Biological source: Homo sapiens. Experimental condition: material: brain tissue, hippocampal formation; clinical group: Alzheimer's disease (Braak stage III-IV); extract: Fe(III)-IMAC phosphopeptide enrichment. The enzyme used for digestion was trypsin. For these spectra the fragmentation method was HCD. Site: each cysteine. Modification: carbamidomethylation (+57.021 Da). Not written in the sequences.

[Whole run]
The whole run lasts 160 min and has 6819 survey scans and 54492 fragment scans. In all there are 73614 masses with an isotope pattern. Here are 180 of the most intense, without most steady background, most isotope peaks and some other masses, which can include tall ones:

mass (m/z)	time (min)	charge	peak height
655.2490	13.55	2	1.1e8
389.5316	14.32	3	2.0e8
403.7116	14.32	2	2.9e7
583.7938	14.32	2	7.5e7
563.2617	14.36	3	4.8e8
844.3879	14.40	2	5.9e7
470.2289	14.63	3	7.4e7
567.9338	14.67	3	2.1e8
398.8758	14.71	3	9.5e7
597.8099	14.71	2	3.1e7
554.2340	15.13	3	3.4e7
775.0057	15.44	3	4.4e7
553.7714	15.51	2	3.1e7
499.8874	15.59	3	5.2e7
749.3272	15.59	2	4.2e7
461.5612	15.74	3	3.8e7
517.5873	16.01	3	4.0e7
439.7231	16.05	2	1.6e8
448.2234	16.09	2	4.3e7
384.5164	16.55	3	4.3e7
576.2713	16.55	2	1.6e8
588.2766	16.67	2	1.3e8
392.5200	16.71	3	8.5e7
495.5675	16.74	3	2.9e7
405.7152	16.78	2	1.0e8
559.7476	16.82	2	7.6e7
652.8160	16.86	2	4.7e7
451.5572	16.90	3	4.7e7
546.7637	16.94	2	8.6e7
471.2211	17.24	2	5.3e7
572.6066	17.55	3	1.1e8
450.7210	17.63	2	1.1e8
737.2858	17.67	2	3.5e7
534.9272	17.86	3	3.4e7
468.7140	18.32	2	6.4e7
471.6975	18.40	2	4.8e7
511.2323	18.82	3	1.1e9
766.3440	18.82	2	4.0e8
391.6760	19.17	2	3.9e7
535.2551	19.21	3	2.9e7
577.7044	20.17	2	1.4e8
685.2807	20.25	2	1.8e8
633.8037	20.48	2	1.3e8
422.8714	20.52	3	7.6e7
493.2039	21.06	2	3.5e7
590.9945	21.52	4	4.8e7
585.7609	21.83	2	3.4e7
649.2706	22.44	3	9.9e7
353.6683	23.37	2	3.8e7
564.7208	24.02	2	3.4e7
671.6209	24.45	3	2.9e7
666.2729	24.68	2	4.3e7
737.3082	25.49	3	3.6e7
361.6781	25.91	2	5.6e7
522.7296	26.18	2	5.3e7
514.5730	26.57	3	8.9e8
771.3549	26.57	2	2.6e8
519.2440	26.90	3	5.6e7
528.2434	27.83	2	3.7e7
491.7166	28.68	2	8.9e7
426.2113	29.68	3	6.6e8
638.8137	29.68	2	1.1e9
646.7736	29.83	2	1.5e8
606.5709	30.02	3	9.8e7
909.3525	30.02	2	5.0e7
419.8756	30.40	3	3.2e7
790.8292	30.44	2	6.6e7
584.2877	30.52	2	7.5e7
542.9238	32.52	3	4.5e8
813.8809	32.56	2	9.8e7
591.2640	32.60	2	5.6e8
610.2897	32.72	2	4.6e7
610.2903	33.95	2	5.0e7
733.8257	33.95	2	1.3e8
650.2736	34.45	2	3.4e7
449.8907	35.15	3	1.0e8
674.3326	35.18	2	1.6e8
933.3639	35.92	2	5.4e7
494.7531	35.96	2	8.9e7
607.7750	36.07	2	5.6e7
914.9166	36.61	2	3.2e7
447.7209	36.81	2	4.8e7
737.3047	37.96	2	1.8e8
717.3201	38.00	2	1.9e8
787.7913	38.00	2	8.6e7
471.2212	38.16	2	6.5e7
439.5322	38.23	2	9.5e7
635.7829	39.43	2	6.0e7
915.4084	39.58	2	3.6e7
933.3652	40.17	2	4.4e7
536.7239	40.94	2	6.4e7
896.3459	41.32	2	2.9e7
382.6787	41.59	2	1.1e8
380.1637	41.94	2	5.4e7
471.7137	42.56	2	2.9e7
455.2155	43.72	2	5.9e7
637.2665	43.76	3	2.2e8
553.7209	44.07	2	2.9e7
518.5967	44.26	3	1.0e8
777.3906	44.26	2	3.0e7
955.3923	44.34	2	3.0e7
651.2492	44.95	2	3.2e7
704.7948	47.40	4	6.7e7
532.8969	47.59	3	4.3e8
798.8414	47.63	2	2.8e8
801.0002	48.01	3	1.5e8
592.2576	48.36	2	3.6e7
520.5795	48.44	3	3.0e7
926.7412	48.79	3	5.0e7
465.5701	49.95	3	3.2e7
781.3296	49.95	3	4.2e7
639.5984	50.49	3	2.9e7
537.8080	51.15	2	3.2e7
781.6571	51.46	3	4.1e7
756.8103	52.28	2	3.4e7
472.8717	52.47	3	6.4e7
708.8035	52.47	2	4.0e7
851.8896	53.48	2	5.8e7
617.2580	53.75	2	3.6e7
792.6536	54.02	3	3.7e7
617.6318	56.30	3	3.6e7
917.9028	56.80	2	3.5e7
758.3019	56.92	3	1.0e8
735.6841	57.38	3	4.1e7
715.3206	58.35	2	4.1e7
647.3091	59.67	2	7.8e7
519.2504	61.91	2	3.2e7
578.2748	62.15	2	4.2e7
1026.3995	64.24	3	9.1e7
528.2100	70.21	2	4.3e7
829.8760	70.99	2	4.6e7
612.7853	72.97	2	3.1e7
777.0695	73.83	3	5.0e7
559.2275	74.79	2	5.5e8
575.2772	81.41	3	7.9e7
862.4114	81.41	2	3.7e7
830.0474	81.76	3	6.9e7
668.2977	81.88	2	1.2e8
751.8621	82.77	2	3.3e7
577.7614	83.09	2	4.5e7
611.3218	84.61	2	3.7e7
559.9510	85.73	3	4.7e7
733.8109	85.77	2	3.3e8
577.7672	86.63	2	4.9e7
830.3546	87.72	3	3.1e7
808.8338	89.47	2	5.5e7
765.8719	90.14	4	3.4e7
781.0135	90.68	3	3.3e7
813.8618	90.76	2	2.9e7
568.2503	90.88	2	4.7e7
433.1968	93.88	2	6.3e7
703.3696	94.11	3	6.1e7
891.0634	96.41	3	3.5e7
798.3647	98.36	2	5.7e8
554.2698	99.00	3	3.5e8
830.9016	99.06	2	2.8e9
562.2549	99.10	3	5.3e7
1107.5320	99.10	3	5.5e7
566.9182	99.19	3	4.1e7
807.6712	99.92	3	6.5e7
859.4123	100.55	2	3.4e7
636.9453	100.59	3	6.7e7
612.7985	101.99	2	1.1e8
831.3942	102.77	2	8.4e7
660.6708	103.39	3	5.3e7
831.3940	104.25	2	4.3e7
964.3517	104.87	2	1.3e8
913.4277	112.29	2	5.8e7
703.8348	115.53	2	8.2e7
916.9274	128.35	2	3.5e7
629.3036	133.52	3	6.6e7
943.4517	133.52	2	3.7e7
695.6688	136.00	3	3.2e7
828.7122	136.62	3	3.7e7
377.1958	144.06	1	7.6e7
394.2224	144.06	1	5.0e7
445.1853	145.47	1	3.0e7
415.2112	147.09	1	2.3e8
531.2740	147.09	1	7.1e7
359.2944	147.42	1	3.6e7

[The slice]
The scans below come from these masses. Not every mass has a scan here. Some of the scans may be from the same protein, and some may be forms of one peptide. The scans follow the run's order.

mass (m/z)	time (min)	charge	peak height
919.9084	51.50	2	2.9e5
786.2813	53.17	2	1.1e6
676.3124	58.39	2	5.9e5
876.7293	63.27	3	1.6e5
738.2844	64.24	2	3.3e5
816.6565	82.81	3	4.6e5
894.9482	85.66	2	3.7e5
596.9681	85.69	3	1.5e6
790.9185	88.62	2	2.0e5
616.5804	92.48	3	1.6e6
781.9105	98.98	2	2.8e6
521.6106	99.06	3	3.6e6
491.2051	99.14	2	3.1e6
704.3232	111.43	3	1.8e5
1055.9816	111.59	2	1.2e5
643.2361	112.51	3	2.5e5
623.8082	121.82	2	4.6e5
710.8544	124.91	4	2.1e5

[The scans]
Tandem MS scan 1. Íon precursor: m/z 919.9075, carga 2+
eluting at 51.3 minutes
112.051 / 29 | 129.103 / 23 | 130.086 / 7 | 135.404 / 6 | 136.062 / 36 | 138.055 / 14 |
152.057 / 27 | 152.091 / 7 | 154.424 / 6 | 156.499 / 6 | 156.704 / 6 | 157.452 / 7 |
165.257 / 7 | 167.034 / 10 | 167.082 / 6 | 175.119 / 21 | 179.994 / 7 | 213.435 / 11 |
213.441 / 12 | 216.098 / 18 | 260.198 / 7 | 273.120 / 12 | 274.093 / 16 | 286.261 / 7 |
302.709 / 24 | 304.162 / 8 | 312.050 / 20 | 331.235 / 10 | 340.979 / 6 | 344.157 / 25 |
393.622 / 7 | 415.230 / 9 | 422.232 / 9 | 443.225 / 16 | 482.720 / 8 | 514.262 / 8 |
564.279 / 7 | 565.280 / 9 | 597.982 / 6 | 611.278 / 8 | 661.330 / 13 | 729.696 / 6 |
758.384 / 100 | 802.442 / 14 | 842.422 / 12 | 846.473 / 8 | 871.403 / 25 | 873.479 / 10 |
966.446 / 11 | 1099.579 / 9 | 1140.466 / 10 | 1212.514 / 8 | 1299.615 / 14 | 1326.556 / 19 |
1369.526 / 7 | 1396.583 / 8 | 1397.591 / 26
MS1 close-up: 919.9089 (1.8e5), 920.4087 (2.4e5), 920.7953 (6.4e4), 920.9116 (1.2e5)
Peaks accounted for: y1+ = 175.119, y2+ = 304.162, y4+ = 564.279, y5+ = 661.330, y6+ = 758.384, y9+ = 1140.466, y12+ = 1396.583, b2+ = 216.098, b3+ = 273.120, b4+ = 344.157, b5+ = 443.225, b6+ = 514.262, b7-NH3+ = 611.278, a5+ = 415.230
Candidate sequences:
1) SQGAVANANST[+79.9663]PPPYER [0.60]
2) SQGAVANANS[+79.9663]TPPPYER [0.35]

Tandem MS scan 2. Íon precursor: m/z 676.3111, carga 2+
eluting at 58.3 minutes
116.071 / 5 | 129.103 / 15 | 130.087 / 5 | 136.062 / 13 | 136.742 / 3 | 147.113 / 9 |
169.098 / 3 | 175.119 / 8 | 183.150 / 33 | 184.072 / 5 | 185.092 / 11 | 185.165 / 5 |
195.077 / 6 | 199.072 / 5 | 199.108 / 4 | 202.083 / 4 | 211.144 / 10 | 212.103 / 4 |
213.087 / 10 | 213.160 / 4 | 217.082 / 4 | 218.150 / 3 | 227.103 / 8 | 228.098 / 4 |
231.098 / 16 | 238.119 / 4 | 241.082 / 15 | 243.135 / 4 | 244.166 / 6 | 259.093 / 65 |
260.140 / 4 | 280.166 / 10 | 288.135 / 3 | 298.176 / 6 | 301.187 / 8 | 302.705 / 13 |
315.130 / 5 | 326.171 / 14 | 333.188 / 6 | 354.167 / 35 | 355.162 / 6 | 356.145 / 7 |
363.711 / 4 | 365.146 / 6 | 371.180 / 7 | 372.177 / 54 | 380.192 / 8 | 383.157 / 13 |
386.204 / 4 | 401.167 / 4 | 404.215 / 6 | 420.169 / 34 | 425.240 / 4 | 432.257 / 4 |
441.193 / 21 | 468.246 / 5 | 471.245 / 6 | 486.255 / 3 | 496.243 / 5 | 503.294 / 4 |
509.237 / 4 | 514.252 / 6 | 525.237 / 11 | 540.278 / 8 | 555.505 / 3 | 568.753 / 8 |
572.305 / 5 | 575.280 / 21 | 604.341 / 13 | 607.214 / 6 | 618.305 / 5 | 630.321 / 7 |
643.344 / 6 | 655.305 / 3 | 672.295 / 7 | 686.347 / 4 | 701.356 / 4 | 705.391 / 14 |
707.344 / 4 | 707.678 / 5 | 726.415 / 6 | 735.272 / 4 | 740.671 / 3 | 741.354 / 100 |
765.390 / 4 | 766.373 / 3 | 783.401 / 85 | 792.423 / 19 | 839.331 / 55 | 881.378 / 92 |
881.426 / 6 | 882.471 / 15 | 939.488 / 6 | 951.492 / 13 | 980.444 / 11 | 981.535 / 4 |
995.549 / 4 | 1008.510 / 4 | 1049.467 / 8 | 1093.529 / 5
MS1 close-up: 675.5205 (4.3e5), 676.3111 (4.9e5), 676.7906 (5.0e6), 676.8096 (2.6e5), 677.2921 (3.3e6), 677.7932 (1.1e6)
Peaks accounted for: y1+ = 147.113, y3+ = 404.215, y7+ = 881.378, y7++ = 441.193, y8+ = 980.444, y9+ = 1093.529, b2+ = 259.093, b3+ = 372.177, b4+ = 471.245, y1-H2O+ = 129.103, y1-NH3+ = 130.087, y3-H2O+ = 386.204, y4-NH3+ = 486.255, y5-H3PO4+ = 572.305, y6-H3PO4+ = 686.347, y7-H3PO4+ = 783.401, y8-H3PO4+ = 882.471, y9-H3PO4+ = 995.549, b2-H2O+ = 241.082, b3-H2O+ = 354.167, a2+ = 231.098, internal PNS[+79.9663]VE = 607.214, internal PNS[+79.9663]VEQ = 735.272
Candidate sequences:
1) EEIVPNS[+79.9663]VEQK [0.99]

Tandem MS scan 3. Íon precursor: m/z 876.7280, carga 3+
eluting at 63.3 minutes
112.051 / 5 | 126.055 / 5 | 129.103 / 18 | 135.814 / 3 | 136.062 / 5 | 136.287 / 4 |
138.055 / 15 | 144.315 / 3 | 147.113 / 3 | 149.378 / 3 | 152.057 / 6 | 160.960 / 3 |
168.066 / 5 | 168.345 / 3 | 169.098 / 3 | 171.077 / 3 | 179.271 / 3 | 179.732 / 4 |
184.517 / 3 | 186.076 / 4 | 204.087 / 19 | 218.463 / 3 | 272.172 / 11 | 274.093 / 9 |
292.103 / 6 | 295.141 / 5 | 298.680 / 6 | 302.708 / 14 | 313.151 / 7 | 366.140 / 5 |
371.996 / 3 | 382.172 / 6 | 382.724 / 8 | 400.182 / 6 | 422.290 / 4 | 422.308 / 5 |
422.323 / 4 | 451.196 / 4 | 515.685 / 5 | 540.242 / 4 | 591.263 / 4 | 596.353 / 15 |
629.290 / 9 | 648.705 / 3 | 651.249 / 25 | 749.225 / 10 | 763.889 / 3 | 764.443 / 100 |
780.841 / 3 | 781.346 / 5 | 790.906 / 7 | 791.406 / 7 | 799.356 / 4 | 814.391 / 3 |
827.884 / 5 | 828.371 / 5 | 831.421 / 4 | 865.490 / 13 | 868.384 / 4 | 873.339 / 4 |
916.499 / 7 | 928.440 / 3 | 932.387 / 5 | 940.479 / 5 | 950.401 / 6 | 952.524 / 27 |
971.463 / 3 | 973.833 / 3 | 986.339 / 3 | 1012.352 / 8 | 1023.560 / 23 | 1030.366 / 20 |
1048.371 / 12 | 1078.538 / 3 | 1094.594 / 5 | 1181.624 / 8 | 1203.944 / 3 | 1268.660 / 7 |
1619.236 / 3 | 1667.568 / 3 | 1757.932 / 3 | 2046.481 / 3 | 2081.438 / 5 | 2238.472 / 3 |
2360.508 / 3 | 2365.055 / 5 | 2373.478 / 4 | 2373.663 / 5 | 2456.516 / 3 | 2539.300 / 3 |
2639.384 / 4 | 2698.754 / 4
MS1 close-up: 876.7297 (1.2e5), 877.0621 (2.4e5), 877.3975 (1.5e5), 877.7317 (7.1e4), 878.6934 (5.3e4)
Peaks accounted for: y2+ = 272.172, y5+ = 596.353, y5++ = 298.680, y7+ = 764.443, y7++ = 382.724, y8+ = 865.490, y9+ = 952.524, y10+ = 1023.560, y11+ = 1094.594, y12+ = 1181.624, y13+ = 1268.660, y16++ = 790.906, y19++ = 940.479, b6+ = 749.225, b9+ = 1048.371, b6-H3PO4+ = 651.249, b9-H3PO4+ = 950.401, b9-H2O+ = 1030.366, b9-H2O++ = 515.685, b17-H2O++ = 873.339, internal PA = 169.098, internal SQP-H2O = 295.141, internal SQP = 313.151, internal PSQS = 400.182, y16++ isotope = 791.406
Candidate sequences:
1) NHDS[+79.9663]SQPTTPSQSSAASTPAPNLPR [0.55]
2) NHDSS[+79.9663]QPTTPSQSSAASTPAPNLPR [0.35]

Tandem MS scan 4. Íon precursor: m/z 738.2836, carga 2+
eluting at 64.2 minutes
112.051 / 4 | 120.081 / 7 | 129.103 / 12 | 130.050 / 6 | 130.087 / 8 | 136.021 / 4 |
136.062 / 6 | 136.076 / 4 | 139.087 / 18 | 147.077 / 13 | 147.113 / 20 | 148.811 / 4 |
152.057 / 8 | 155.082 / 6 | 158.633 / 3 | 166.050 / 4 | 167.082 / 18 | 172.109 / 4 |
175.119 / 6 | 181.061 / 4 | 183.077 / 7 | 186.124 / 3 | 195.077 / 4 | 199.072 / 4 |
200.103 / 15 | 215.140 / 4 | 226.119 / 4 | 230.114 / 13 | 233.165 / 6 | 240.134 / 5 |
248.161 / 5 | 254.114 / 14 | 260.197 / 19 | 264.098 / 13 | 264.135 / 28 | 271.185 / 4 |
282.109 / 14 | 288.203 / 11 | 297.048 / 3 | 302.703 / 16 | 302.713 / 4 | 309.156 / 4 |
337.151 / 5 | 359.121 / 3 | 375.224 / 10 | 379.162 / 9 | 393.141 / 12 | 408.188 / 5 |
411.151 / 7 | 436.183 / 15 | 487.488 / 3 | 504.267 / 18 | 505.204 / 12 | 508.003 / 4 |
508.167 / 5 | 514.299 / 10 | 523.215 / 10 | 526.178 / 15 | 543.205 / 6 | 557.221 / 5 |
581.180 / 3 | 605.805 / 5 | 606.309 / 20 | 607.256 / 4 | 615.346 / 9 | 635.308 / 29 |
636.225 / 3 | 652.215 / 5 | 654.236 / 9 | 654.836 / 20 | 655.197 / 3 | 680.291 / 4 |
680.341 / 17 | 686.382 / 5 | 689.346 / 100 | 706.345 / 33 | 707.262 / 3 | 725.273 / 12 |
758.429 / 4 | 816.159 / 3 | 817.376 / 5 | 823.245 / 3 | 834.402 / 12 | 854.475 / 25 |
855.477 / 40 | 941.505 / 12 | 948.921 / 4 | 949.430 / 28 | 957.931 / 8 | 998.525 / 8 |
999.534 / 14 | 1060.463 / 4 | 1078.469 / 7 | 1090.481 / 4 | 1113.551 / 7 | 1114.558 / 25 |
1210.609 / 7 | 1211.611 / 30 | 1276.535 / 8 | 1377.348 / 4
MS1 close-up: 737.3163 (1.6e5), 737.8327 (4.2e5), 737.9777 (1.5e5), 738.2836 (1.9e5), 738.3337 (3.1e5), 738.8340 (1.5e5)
Peaks accounted for: y1+ = 147.113, y2+ = 260.197, y3+ = 375.224, y4+ = 504.267, y5+ = 635.308, y6+ = 706.345, y7+ = 834.402, y8+ = 949.430, y9+ = 1078.469, b2+ = 297.048, y1-H2O+ = 129.103, y1-NH3+ = 130.087, y7-NH3+ = 817.376, y9-H2O+ = 1060.463, b2-H3PO4+ = 199.072, b7-H2O+ = 823.245
Candidate sequences:
1) ES[+79.9663]TEDQAMEDIK [0.90]
2) EST[+79.9663]EDQAMEDIK [0.05]

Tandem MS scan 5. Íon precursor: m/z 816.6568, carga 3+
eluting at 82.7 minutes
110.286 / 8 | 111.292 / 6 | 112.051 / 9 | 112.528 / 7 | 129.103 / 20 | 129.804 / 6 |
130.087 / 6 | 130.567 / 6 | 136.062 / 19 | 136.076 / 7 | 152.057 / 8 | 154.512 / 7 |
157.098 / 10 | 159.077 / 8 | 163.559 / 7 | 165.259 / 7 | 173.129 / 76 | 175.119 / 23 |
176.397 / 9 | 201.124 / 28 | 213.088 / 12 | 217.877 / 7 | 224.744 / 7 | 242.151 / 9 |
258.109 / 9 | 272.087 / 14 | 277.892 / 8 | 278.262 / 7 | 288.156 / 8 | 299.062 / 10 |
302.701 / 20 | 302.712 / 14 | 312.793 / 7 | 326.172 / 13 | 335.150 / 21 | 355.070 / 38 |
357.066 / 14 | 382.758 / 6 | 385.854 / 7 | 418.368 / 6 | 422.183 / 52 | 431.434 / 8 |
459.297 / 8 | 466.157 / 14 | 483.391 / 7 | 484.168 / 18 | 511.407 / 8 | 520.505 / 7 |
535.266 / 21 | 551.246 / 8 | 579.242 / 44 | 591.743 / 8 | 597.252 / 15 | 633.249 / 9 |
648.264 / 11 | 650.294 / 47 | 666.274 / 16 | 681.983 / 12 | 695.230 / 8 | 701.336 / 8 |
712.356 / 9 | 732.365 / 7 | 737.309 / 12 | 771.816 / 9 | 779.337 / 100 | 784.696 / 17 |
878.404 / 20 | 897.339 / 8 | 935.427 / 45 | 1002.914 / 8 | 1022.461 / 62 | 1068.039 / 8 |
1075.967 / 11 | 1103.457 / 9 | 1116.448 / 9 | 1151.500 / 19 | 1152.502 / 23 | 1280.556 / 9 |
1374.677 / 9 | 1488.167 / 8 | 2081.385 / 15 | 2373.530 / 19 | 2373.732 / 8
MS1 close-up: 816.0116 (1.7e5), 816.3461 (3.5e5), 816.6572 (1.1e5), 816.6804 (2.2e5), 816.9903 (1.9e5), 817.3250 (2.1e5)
Peaks accounted for: y1+ = 175.119, y2+ = 335.150, y3+ = 422.183, y4+ = 535.266, y5+ = 650.294, y6+ = 779.337, y7+ = 878.404, y8+ = 935.427, y9+ = 1022.461, y10+ = 1151.500, b6+ = 695.230, b3-H3PO4+ = 272.087, b5-H3PO4+ = 484.168, b6-H3PO4+ = 597.252, internal PDL = 326.172, y10+ isotope = 1152.502
Candidate sequences:
1) SS[+79.9663]DPDLSANSDQESGVEDLSCR [0.40]
2) S[+79.9663]SDPDLSANSDQESGVEDLSCR [0.35]
3) SSDPDLSANS[+79.9663]DQESGVEDLSCR [0.20]

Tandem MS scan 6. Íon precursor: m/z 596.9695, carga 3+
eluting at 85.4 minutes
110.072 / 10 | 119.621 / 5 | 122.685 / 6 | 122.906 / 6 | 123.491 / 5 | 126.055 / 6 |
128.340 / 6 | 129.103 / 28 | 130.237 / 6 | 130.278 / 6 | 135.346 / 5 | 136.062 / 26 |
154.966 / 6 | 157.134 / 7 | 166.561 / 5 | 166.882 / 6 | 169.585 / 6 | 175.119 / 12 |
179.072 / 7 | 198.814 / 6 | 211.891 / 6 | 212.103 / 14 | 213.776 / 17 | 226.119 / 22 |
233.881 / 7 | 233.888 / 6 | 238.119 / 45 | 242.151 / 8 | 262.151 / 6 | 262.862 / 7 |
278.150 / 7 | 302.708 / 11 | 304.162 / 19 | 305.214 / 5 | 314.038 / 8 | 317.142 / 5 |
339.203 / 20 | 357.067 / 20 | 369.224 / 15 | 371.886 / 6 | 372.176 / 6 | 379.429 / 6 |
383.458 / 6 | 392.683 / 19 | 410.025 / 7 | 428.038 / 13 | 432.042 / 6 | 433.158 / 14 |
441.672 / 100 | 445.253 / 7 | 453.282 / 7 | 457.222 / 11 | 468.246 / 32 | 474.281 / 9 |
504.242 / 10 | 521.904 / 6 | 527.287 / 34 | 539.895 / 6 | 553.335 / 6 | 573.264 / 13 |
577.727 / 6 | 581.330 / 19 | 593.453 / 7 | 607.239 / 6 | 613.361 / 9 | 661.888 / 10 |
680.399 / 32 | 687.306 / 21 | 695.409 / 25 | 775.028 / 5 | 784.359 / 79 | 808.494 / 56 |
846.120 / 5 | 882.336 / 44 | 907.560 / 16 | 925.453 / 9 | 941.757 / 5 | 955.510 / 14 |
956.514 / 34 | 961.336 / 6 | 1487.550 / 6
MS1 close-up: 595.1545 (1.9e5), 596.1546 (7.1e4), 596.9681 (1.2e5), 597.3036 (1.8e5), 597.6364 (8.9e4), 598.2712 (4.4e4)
Peaks accounted for: y1+ = 175.119, y2+ = 304.162, y4+ = 504.242, y7+ = 882.336, y7++ = 441.672, b4+ = 453.282, b6+ = 695.409, b7+ = 808.494, b8+ = 907.560, y5-H3PO4+ = 573.264, y6-H3PO4+ = 687.306, y7-H3PO4+ = 784.359, y7-H3PO4++ = 392.683, y7-NH3++ = 433.158, b6-H2O++ = 339.203, internal PQLE = 468.246, internal PQLEI = 581.330, internal PQLEIV = 680.399
Candidate sequences:
1) KVPQLEIVPNS[+79.9663]AEER [0.99]

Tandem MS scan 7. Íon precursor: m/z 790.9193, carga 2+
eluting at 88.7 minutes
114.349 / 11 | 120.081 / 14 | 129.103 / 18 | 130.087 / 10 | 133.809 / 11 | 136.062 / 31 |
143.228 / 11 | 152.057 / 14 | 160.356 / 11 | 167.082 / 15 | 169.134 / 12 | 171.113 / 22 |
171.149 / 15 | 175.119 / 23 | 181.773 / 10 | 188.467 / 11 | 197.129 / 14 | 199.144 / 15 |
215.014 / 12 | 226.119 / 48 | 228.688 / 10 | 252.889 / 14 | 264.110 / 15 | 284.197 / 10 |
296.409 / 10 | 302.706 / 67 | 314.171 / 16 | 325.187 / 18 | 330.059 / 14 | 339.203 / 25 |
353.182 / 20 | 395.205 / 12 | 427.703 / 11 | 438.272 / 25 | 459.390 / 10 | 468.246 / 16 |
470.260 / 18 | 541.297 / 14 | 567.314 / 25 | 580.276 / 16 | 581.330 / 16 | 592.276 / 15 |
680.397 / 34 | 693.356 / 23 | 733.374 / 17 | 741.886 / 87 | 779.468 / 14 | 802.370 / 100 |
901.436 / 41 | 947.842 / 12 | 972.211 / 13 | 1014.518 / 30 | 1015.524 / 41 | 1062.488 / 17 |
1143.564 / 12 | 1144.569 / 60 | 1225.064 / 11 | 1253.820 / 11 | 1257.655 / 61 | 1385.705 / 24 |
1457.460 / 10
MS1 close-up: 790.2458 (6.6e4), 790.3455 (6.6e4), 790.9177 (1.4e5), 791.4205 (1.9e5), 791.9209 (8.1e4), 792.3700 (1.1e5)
Peaks accounted for: y1+ = 175.119, y7+ = 802.370, y8+ = 901.436, y9+ = 1014.518, y10+ = 1143.564, b2+ = 197.129, b3+ = 325.187, b4+ = 438.272, b5+ = 567.314, b6+ = 680.397, b7+ = 779.468, a2+ = 169.134, internal PQL = 339.203, internal PQLE = 468.246, internal PQLEI = 581.330
Candidate sequences:
1) VPQLEIVPNSAEER [0.99]

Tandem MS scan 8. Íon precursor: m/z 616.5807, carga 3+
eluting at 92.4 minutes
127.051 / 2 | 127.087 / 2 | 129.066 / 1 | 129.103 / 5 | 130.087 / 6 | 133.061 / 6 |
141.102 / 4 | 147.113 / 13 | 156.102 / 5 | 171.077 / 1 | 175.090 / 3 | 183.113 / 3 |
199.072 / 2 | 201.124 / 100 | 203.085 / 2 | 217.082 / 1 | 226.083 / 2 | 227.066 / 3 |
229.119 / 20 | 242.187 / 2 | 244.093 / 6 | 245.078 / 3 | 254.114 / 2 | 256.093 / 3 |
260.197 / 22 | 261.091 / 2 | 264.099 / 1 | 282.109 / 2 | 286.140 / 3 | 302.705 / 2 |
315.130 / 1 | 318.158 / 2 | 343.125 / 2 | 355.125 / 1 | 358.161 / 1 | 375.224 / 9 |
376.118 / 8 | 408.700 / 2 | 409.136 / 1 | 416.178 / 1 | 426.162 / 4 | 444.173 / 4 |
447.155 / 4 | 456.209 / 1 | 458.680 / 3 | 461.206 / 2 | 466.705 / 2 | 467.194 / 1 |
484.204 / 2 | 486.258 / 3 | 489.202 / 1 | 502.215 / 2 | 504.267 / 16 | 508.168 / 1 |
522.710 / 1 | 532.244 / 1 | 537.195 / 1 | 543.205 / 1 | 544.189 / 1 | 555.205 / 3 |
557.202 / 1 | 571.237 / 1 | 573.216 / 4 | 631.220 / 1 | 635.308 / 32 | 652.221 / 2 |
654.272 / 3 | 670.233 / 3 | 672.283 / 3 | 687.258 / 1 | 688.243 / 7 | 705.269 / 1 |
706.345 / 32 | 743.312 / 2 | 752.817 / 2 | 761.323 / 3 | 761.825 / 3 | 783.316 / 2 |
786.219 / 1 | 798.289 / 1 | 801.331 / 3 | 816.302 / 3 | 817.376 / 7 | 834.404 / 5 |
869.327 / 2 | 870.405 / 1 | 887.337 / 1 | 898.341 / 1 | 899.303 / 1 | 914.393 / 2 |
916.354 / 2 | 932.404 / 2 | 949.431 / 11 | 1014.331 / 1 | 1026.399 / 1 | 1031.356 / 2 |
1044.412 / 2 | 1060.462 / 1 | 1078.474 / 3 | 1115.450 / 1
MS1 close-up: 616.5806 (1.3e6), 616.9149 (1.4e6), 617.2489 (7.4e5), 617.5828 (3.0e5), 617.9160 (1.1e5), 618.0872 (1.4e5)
Compared with scan 4, this peptide measures about 372.17 Da heavier. Shared peaks include scan 4's y2+, y3+, y4+, y5+, y6+, y7+, y8+ and y9+.
Peaks accounted for: y1+ = 147.113, y2+ = 260.197, y3+ = 375.224, y4+ = 504.267, y5+ = 635.308, y5++ = 318.158, y6+ = 706.345, y7+ = 834.404, y8+ = 949.431, y9+ = 1078.474, b2+ = 229.119, b3+ = 286.140, b5+ = 502.215, b8+ = 899.303, b9+ = 1014.331, y1-H2O+ = 129.103, y1-NH3+ = 130.087, y2-H2O+ = 242.187, y4-H2O+ = 486.258, y7-NH3+ = 817.376, y7-H2O++ = 408.700, y8-NH3+ = 932.404, y8-NH3++ = 466.705, y9-H2O+ = 1060.462, y14-H3PO4++ = 761.323, b5-H2O+ = 484.204, b6-H3PO4+ = 571.237, b7-H3PO4+ = 672.283, b8-H3PO4+ = 801.331, b9-H3PO4+ = 916.354, b10-H3PO4+ = 1044.412, b11-H3PO4+ = 1115.450, a2+ = 201.124, internal AM-CO = 175.090, internal SE-H2O = 199.072, internal AM = 203.085, internal SE = 217.082, internal ED-H2O = 227.066, internal DQ = 244.093, internal ED = 245.078, internal ME = 261.091, internal DQA = 315.130, internal EDI = 358.161, internal MED = 376.118, internal EDQA = 444.173, internal AMED = 447.155, internal MEDI = 489.202, y14-H3PO4++ isotope = 761.825
Candidate sequences:
1) DIGSES[+79.9663]TEDQAMEDIK [0.75]
2) DIGS[+79.9663]ESTEDQAMEDIK [0.15]
3) DIGSEST[+79.9663]EDQAMEDIK [0.05]

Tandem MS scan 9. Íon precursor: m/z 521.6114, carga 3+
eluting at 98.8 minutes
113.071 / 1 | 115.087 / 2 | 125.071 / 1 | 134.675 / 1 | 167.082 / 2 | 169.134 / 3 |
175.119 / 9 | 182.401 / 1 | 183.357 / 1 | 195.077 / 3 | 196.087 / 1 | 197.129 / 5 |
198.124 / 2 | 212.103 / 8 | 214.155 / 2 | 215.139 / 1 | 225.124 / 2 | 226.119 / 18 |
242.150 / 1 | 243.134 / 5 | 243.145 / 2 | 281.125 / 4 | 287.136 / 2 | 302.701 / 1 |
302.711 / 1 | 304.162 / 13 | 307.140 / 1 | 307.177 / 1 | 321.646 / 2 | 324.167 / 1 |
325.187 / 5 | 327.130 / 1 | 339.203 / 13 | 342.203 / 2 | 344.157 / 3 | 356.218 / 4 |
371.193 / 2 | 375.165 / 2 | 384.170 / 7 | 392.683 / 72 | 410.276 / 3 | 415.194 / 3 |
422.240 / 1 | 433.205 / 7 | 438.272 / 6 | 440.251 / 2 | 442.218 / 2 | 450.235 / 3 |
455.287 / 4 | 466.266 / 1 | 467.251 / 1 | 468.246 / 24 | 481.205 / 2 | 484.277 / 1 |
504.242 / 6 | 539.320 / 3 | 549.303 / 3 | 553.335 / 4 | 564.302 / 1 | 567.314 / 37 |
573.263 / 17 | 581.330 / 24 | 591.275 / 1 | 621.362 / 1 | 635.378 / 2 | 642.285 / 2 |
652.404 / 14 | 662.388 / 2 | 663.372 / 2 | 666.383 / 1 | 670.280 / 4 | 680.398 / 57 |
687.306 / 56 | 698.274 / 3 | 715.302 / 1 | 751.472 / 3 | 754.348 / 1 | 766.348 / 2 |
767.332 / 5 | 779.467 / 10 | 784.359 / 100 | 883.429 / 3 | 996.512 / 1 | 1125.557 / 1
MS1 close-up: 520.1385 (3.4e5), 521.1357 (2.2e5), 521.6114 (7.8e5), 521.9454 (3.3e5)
Relative to scan 7, this peptide measures about 18.01 Da lighter. Recurring here: that scan's b2+, b3+, b4+, b5+, b6+, b7+ and y1+. Moved by the same mass: scan 7's y7+ to 784.359, y8+ to 883.429, y9+ to 996.512, y10+ to 1125.557.
Peaks accounted for: y1+ = 175.119, y2+ = 304.162, y3+ = 433.205, y4+ = 504.242, y5+ = 573.263, y5++ = 287.136, y6+ = 687.306, y6++ = 344.157, y7+ = 784.359, y7++ = 392.683, y8+ = 883.429, y8++ = 442.218, y9+ = 996.512, y10+ = 1125.557, b2+ = 197.129, b3+ = 325.187, b4+ = 438.272, b5+ = 567.314, b6+ = 680.398, b7+ = 779.467, y3-H2O+ = 415.194, y6-NH3+ = 670.280, y7-H2O+ = 766.348, y7-NH3+ = 767.332, y7-NH3++ = 384.170, b3-H2O+ = 307.177, b5-H2O+ = 549.303, b6-H2O+ = 662.388, b6-NH3+ = 663.372, a2+ = 169.134, a4+ = 410.276, a5+ = 539.320, a6+ = 652.404, a7+ = 751.472, internal PQ-CO = 198.124, internal PN = 212.103, internal QL-CO = 214.155, internal LE-CO = 215.139, internal LE-H2O = 225.124, internal PQ = 226.119, internal QL = 242.150, internal LE = 243.134, internal PNS[-18.0106] = 281.125, internal PQL = 339.203, internal EIV = 342.203, internal LEI = 356.218, internal QLE = 371.193, internal LEIV = 455.287, internal PQLE = 468.246, internal PNS[-18.0106]AE = 481.205, internal QLEI = 484.277, internal PQLEI = 581.330
Candidate sequences:
1) VPQLEIVPNS[-18.0106]AEER [0.90]

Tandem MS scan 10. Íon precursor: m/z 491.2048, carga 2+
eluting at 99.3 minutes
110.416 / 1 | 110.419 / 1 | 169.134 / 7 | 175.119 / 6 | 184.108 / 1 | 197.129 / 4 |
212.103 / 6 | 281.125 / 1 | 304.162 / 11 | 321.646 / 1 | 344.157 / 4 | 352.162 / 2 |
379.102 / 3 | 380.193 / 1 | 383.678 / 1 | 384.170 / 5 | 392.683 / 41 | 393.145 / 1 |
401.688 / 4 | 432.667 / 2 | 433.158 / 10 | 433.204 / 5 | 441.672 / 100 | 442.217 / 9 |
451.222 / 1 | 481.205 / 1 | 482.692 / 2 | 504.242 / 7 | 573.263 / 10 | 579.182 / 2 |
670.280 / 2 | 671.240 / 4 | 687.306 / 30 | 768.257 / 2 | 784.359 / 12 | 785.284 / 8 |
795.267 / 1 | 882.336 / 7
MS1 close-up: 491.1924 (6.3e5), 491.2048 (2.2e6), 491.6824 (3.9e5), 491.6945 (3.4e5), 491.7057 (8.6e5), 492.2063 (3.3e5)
Compared with scan 6, this peptide measures about 807.49 Da lighter. Shared peaks include that scan's y1+, y2+, y4+, y7+ and y7++.
Peaks accounted for: y1+ = 175.119, y2+ = 304.162, y3+ = 433.204, y4+ = 504.242, y5+ = 671.240, y6+ = 785.284, y6++ = 393.145, y7+ = 882.336, y7++ = 441.672, b2+ = 197.129, y5-H3PO4+ = 573.263, y6-H3PO4+ = 687.306, y6-NH3+ = 768.257, y6-H3PO4++ = 344.157, y7-H3PO4+ = 784.359, y7-H3PO4++ = 392.683, y7-H2O++ = 432.667, y7-NH3++ = 433.158, b4-H3PO4+ = 380.193, a2+ = 169.134, precursor-H3PO4++ = 442.217, precursor-NH3++ = 482.692, internal PN-CO = 184.108, internal PN = 212.103, internal PNS[+79.9663] = 379.102, internal PNS[+79.9663]AE = 579.182
Candidate sequences:
1) VPNS[+79.9663]AEER [0.99]

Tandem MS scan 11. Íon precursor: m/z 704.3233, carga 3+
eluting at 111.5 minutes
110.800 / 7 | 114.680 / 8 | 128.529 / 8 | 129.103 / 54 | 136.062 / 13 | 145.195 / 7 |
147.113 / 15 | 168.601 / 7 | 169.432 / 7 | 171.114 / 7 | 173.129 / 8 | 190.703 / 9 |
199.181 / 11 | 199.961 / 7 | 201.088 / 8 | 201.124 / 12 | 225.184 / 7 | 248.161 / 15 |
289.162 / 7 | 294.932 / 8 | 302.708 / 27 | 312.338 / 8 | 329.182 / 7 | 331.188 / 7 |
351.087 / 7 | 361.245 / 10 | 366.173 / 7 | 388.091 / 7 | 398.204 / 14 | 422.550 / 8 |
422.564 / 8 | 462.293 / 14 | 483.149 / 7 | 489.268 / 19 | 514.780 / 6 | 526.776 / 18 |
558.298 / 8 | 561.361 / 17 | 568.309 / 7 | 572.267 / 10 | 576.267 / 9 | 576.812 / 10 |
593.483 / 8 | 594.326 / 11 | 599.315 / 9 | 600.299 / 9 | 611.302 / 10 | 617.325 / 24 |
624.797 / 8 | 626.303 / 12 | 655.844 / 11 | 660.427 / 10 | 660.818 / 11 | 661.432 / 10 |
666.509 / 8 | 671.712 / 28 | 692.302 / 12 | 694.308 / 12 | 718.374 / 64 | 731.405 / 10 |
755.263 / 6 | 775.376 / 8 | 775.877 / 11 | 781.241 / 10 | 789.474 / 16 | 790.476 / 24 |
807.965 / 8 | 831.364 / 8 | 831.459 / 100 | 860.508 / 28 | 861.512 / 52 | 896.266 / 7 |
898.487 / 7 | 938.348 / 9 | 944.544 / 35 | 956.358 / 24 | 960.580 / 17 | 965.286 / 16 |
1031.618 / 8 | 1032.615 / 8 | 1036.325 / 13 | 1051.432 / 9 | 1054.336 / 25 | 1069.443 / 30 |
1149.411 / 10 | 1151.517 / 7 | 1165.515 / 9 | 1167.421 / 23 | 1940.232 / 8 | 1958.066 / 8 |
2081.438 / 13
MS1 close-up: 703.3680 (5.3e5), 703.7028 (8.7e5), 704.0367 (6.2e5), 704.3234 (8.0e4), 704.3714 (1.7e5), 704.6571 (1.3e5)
Peaks accounted for: y1+ = 147.113, y4+ = 489.268, y5+ = 617.325, y6+ = 718.374, y7+ = 831.459, y8+ = 944.544, b7+ = 781.241, b8+ = 896.266, b10+ = 1054.336, b11+ = 1167.421, y1-H2O+ = 129.103, y5-H2O+ = 599.315, y5-NH3+ = 600.299, b9-H2O+ = 965.286, b10-H3PO4+ = 956.358, b10-H2O+ = 1036.325, b11-H3PO4+ = 1069.443, b11-H2O+ = 1149.411
Candidate sequences:
1) S[+79.9663]PSQGDEDSALILTQDNLK [0.80]
2) SPS[+79.9663]QGDEDSALILTQDNLK [0.15]

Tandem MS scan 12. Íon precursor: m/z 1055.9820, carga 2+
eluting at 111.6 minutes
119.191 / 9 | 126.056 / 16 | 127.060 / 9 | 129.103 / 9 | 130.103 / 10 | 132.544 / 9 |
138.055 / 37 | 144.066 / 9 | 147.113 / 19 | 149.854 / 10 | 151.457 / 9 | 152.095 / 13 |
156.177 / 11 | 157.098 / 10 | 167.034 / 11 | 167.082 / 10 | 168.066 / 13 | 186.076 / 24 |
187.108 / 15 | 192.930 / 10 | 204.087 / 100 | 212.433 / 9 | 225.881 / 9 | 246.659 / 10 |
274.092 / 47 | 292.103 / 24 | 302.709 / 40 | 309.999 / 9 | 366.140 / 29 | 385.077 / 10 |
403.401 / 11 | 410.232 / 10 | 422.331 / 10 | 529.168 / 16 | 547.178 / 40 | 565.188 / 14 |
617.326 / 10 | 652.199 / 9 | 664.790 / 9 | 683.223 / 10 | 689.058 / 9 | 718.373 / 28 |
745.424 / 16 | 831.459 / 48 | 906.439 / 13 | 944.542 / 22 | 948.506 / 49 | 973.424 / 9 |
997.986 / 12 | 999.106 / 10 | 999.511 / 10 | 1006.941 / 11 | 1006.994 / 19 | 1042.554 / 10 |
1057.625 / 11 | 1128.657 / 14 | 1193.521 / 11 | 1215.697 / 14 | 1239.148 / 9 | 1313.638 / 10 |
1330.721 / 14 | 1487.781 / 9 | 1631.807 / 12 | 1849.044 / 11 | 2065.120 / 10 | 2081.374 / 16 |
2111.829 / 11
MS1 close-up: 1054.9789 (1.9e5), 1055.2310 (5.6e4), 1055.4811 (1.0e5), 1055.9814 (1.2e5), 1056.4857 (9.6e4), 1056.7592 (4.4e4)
Peaks accounted for: y1+ = 147.113, y5+ = 617.326, y6+ = 718.373, y7+ = 831.459, y8+ = 944.542, y9+ = 1057.625, y10+ = 1128.657, y11+ = 1215.697, y12+ = 1330.721, y15+ = 1631.807, b6+ = 652.199, y1-H2O+ = 129.103, b2-H3PO4+ = 167.082, precursor-H3PO4++ = 1006.994
Candidate sequences:
1) S[+79.9663]PSQGDEDSALILTQDNLK [0.98]

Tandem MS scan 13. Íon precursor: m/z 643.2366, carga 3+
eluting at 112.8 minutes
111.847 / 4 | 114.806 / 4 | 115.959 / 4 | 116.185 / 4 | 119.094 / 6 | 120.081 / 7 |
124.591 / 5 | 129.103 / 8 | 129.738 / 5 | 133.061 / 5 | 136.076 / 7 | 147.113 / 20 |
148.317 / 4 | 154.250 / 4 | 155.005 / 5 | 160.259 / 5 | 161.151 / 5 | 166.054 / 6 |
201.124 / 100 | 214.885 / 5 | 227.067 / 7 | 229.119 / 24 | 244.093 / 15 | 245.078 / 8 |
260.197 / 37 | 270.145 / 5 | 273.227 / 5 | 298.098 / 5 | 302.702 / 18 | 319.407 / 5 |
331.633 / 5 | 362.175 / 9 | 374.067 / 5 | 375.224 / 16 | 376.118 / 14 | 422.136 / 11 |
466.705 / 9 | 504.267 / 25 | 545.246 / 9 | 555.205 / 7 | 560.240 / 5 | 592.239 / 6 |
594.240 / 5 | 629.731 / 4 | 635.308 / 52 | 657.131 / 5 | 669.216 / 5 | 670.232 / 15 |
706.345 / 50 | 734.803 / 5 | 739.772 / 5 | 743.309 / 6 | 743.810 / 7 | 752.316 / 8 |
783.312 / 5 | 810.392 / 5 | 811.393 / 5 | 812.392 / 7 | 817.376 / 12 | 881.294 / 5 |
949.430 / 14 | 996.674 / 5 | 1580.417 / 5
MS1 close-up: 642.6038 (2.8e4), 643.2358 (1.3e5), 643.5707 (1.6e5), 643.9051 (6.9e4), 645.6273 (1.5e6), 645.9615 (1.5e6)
Peaks accounted for: y1+ = 147.113, y2+ = 260.197, y3+ = 375.224, y4+ = 504.267, y5+ = 635.308, y6+ = 706.345, y8+ = 949.430, b2+ = 229.119, y1-H2O+ = 129.103, y7-NH3+ = 817.376, y8-NH3++ = 466.705, b8-H3PO4+ = 881.294, a2+ = 201.124, internal ED-H2O = 227.067, internal DQ = 244.093, internal ED = 245.078, internal MED = 376.118
Candidate sequences:
1) DIGS[+79.9663]ES[+79.9663]TEDQAMEDIK [0.45]
2) DIGS[+79.9663]EST[+79.9663]EDQAMEDIK [0.30]
3) DIGSES[+79.9663]T[+79.9663]EDQAMEDIK [0.20]

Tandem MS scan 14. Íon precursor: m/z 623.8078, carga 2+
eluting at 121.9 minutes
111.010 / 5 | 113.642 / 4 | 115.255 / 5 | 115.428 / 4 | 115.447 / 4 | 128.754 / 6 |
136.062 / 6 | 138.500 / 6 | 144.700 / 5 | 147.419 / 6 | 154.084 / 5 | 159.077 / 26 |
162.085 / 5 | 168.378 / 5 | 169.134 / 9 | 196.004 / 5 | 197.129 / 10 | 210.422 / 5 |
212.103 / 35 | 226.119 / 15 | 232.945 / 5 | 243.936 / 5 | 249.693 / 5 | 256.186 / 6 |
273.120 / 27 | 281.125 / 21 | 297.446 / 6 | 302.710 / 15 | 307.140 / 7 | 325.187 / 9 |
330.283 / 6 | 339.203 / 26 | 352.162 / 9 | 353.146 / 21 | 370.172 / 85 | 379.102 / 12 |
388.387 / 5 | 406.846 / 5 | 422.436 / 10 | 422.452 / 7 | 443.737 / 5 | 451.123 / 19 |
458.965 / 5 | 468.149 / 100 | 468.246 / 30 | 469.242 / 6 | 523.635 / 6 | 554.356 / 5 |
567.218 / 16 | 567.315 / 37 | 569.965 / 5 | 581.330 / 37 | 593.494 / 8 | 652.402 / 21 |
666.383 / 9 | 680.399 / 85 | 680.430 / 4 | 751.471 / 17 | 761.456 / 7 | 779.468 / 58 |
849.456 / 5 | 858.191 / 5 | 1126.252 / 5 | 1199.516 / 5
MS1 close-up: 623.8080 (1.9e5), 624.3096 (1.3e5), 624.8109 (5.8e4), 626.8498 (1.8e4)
Against scan 7, this peptide measures about 334.22 Da lighter. Shared peaks include scan 7's b2+, b3+, b5+, b6+ and b7+. Moved by the same mass: scan 7's y7+ to 468.149 (y4+ here), y8+ to 567.218 (y5+ here).
Peaks accounted for: y4+ = 468.149, y5+ = 567.218, b2+ = 197.129, b3+ = 325.187, b5+ = 567.315, b6+ = 680.399, b7+ = 779.468, y2-H3PO4+ = 159.077, y3-H3PO4+ = 273.120, y4-H3PO4+ = 370.172, y4-NH3+ = 451.123, y5-H3PO4+ = 469.242, b7-H2O+ = 761.456, a2+ = 169.134, a6+ = 652.402, a7+ = 751.471, internal PN = 212.103, internal PQ = 226.119, internal PQL = 339.203, internal PNS[+79.9663] = 379.102, internal PQLE = 468.246, internal PQLEI = 581.330
Candidate sequences:
1) VPQLEIVPNS[+79.9663]A [0.99]

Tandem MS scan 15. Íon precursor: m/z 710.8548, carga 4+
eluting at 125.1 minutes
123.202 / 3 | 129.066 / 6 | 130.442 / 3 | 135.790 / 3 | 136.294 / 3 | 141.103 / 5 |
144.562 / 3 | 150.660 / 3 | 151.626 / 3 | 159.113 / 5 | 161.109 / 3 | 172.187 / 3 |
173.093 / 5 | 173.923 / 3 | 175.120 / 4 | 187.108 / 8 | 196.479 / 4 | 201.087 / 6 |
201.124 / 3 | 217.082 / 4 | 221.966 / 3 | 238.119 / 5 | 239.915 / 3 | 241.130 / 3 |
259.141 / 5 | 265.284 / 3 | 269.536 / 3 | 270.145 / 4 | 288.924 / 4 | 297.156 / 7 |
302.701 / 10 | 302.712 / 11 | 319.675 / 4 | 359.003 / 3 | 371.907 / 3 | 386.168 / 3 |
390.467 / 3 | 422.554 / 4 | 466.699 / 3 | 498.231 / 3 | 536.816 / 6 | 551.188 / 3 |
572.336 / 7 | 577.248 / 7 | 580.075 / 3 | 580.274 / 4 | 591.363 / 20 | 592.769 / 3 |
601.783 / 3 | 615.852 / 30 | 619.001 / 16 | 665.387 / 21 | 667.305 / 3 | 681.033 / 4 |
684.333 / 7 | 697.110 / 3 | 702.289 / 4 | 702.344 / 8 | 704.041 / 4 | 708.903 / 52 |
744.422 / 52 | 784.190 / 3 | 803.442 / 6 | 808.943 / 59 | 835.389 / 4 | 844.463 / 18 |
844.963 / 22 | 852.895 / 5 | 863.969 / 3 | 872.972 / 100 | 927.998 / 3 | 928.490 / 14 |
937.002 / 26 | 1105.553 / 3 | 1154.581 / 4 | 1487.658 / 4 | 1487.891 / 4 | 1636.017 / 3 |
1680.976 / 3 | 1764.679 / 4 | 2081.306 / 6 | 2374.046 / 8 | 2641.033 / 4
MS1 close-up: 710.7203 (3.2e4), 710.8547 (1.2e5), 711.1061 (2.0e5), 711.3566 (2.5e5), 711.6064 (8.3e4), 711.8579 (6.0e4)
Peaks accounted for: no assignments
Candidate sequences: none found

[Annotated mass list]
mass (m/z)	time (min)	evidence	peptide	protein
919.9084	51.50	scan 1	SQGAVANANST[+79.9663]PPPYER (site uncertain)	RBM14
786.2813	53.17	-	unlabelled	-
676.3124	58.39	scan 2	EEIVPNS[+79.9663]VEQK	CSN1S1 of Bos taurus, a contaminant
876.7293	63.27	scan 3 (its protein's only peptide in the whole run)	NHDS[+79.9663]SQPTTPSQSSAASTPAPNLPR (site uncertain)	MVB12B (rests on one peptide)
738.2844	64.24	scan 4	ES[+79.9663]TEDQAMEDIK (site uncertain)	CSN1S1 of Bos taurus, a contaminant
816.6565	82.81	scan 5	SS[+79.9663]DPDLSANSDQESGVEDLSCR (site uncertain)	MTMR7
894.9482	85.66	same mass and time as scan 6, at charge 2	KVPQLEIVPNS[+79.9663]AEER	CSN1S1 of Bos taurus, a contaminant
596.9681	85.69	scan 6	KVPQLEIVPNS[+79.9663]AEER	CSN1S1 of Bos taurus, a contaminant
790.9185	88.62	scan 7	VPQLEIVPNSAEER	CSN1S1 of Bos taurus, a contaminant
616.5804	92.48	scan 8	DIGSES[+79.9663]TEDQAMEDIK (site uncertain)	CSN1S1 of Bos taurus, a contaminant
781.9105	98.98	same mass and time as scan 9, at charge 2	VPQLEIVPNS[-18.0106]AEER	CSN1S1 of Bos taurus, a contaminant
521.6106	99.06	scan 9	VPQLEIVPNS[-18.0106]AEER	CSN1S1 of Bos taurus, a contaminant
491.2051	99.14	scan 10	VPNS[+79.9663]AEER	CSN1S1 of Bos taurus, a contaminant
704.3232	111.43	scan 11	S[+79.9663]PSQGDEDSALILTQDNLK (site uncertain)	MTMR7
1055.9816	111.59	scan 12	S[+79.9663]PSQGDEDSALILTQDNLK	MTMR7
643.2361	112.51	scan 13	DIGS[+79.9663]ES[+79.9663]TEDQAMEDIK (site uncertain)	CSN1S1 of Bos taurus, a contaminant
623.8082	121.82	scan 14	VPQLEIVPNS[+79.9663]A	CSN1S1 of Bos taurus, a contaminant
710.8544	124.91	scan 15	unlabelled	-

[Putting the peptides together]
- Scans 2, 4, 6, 7, 8, 9, 10, 13 and 14: 7 peptides of Alpha-S1-casein (CSN1S1, P02662, Bos taurus), a common contaminant. These scans cover residues 58-73, 84-94 and 120-134 of its 214 residues.
- Scans 5, 11 and 12: 2 peptides of Phosphatidylinositol-3-phosphate phosphatase MTMR7 (MTMR7, Q9Y216). These scans cover residues 593-633 of its 660 residues.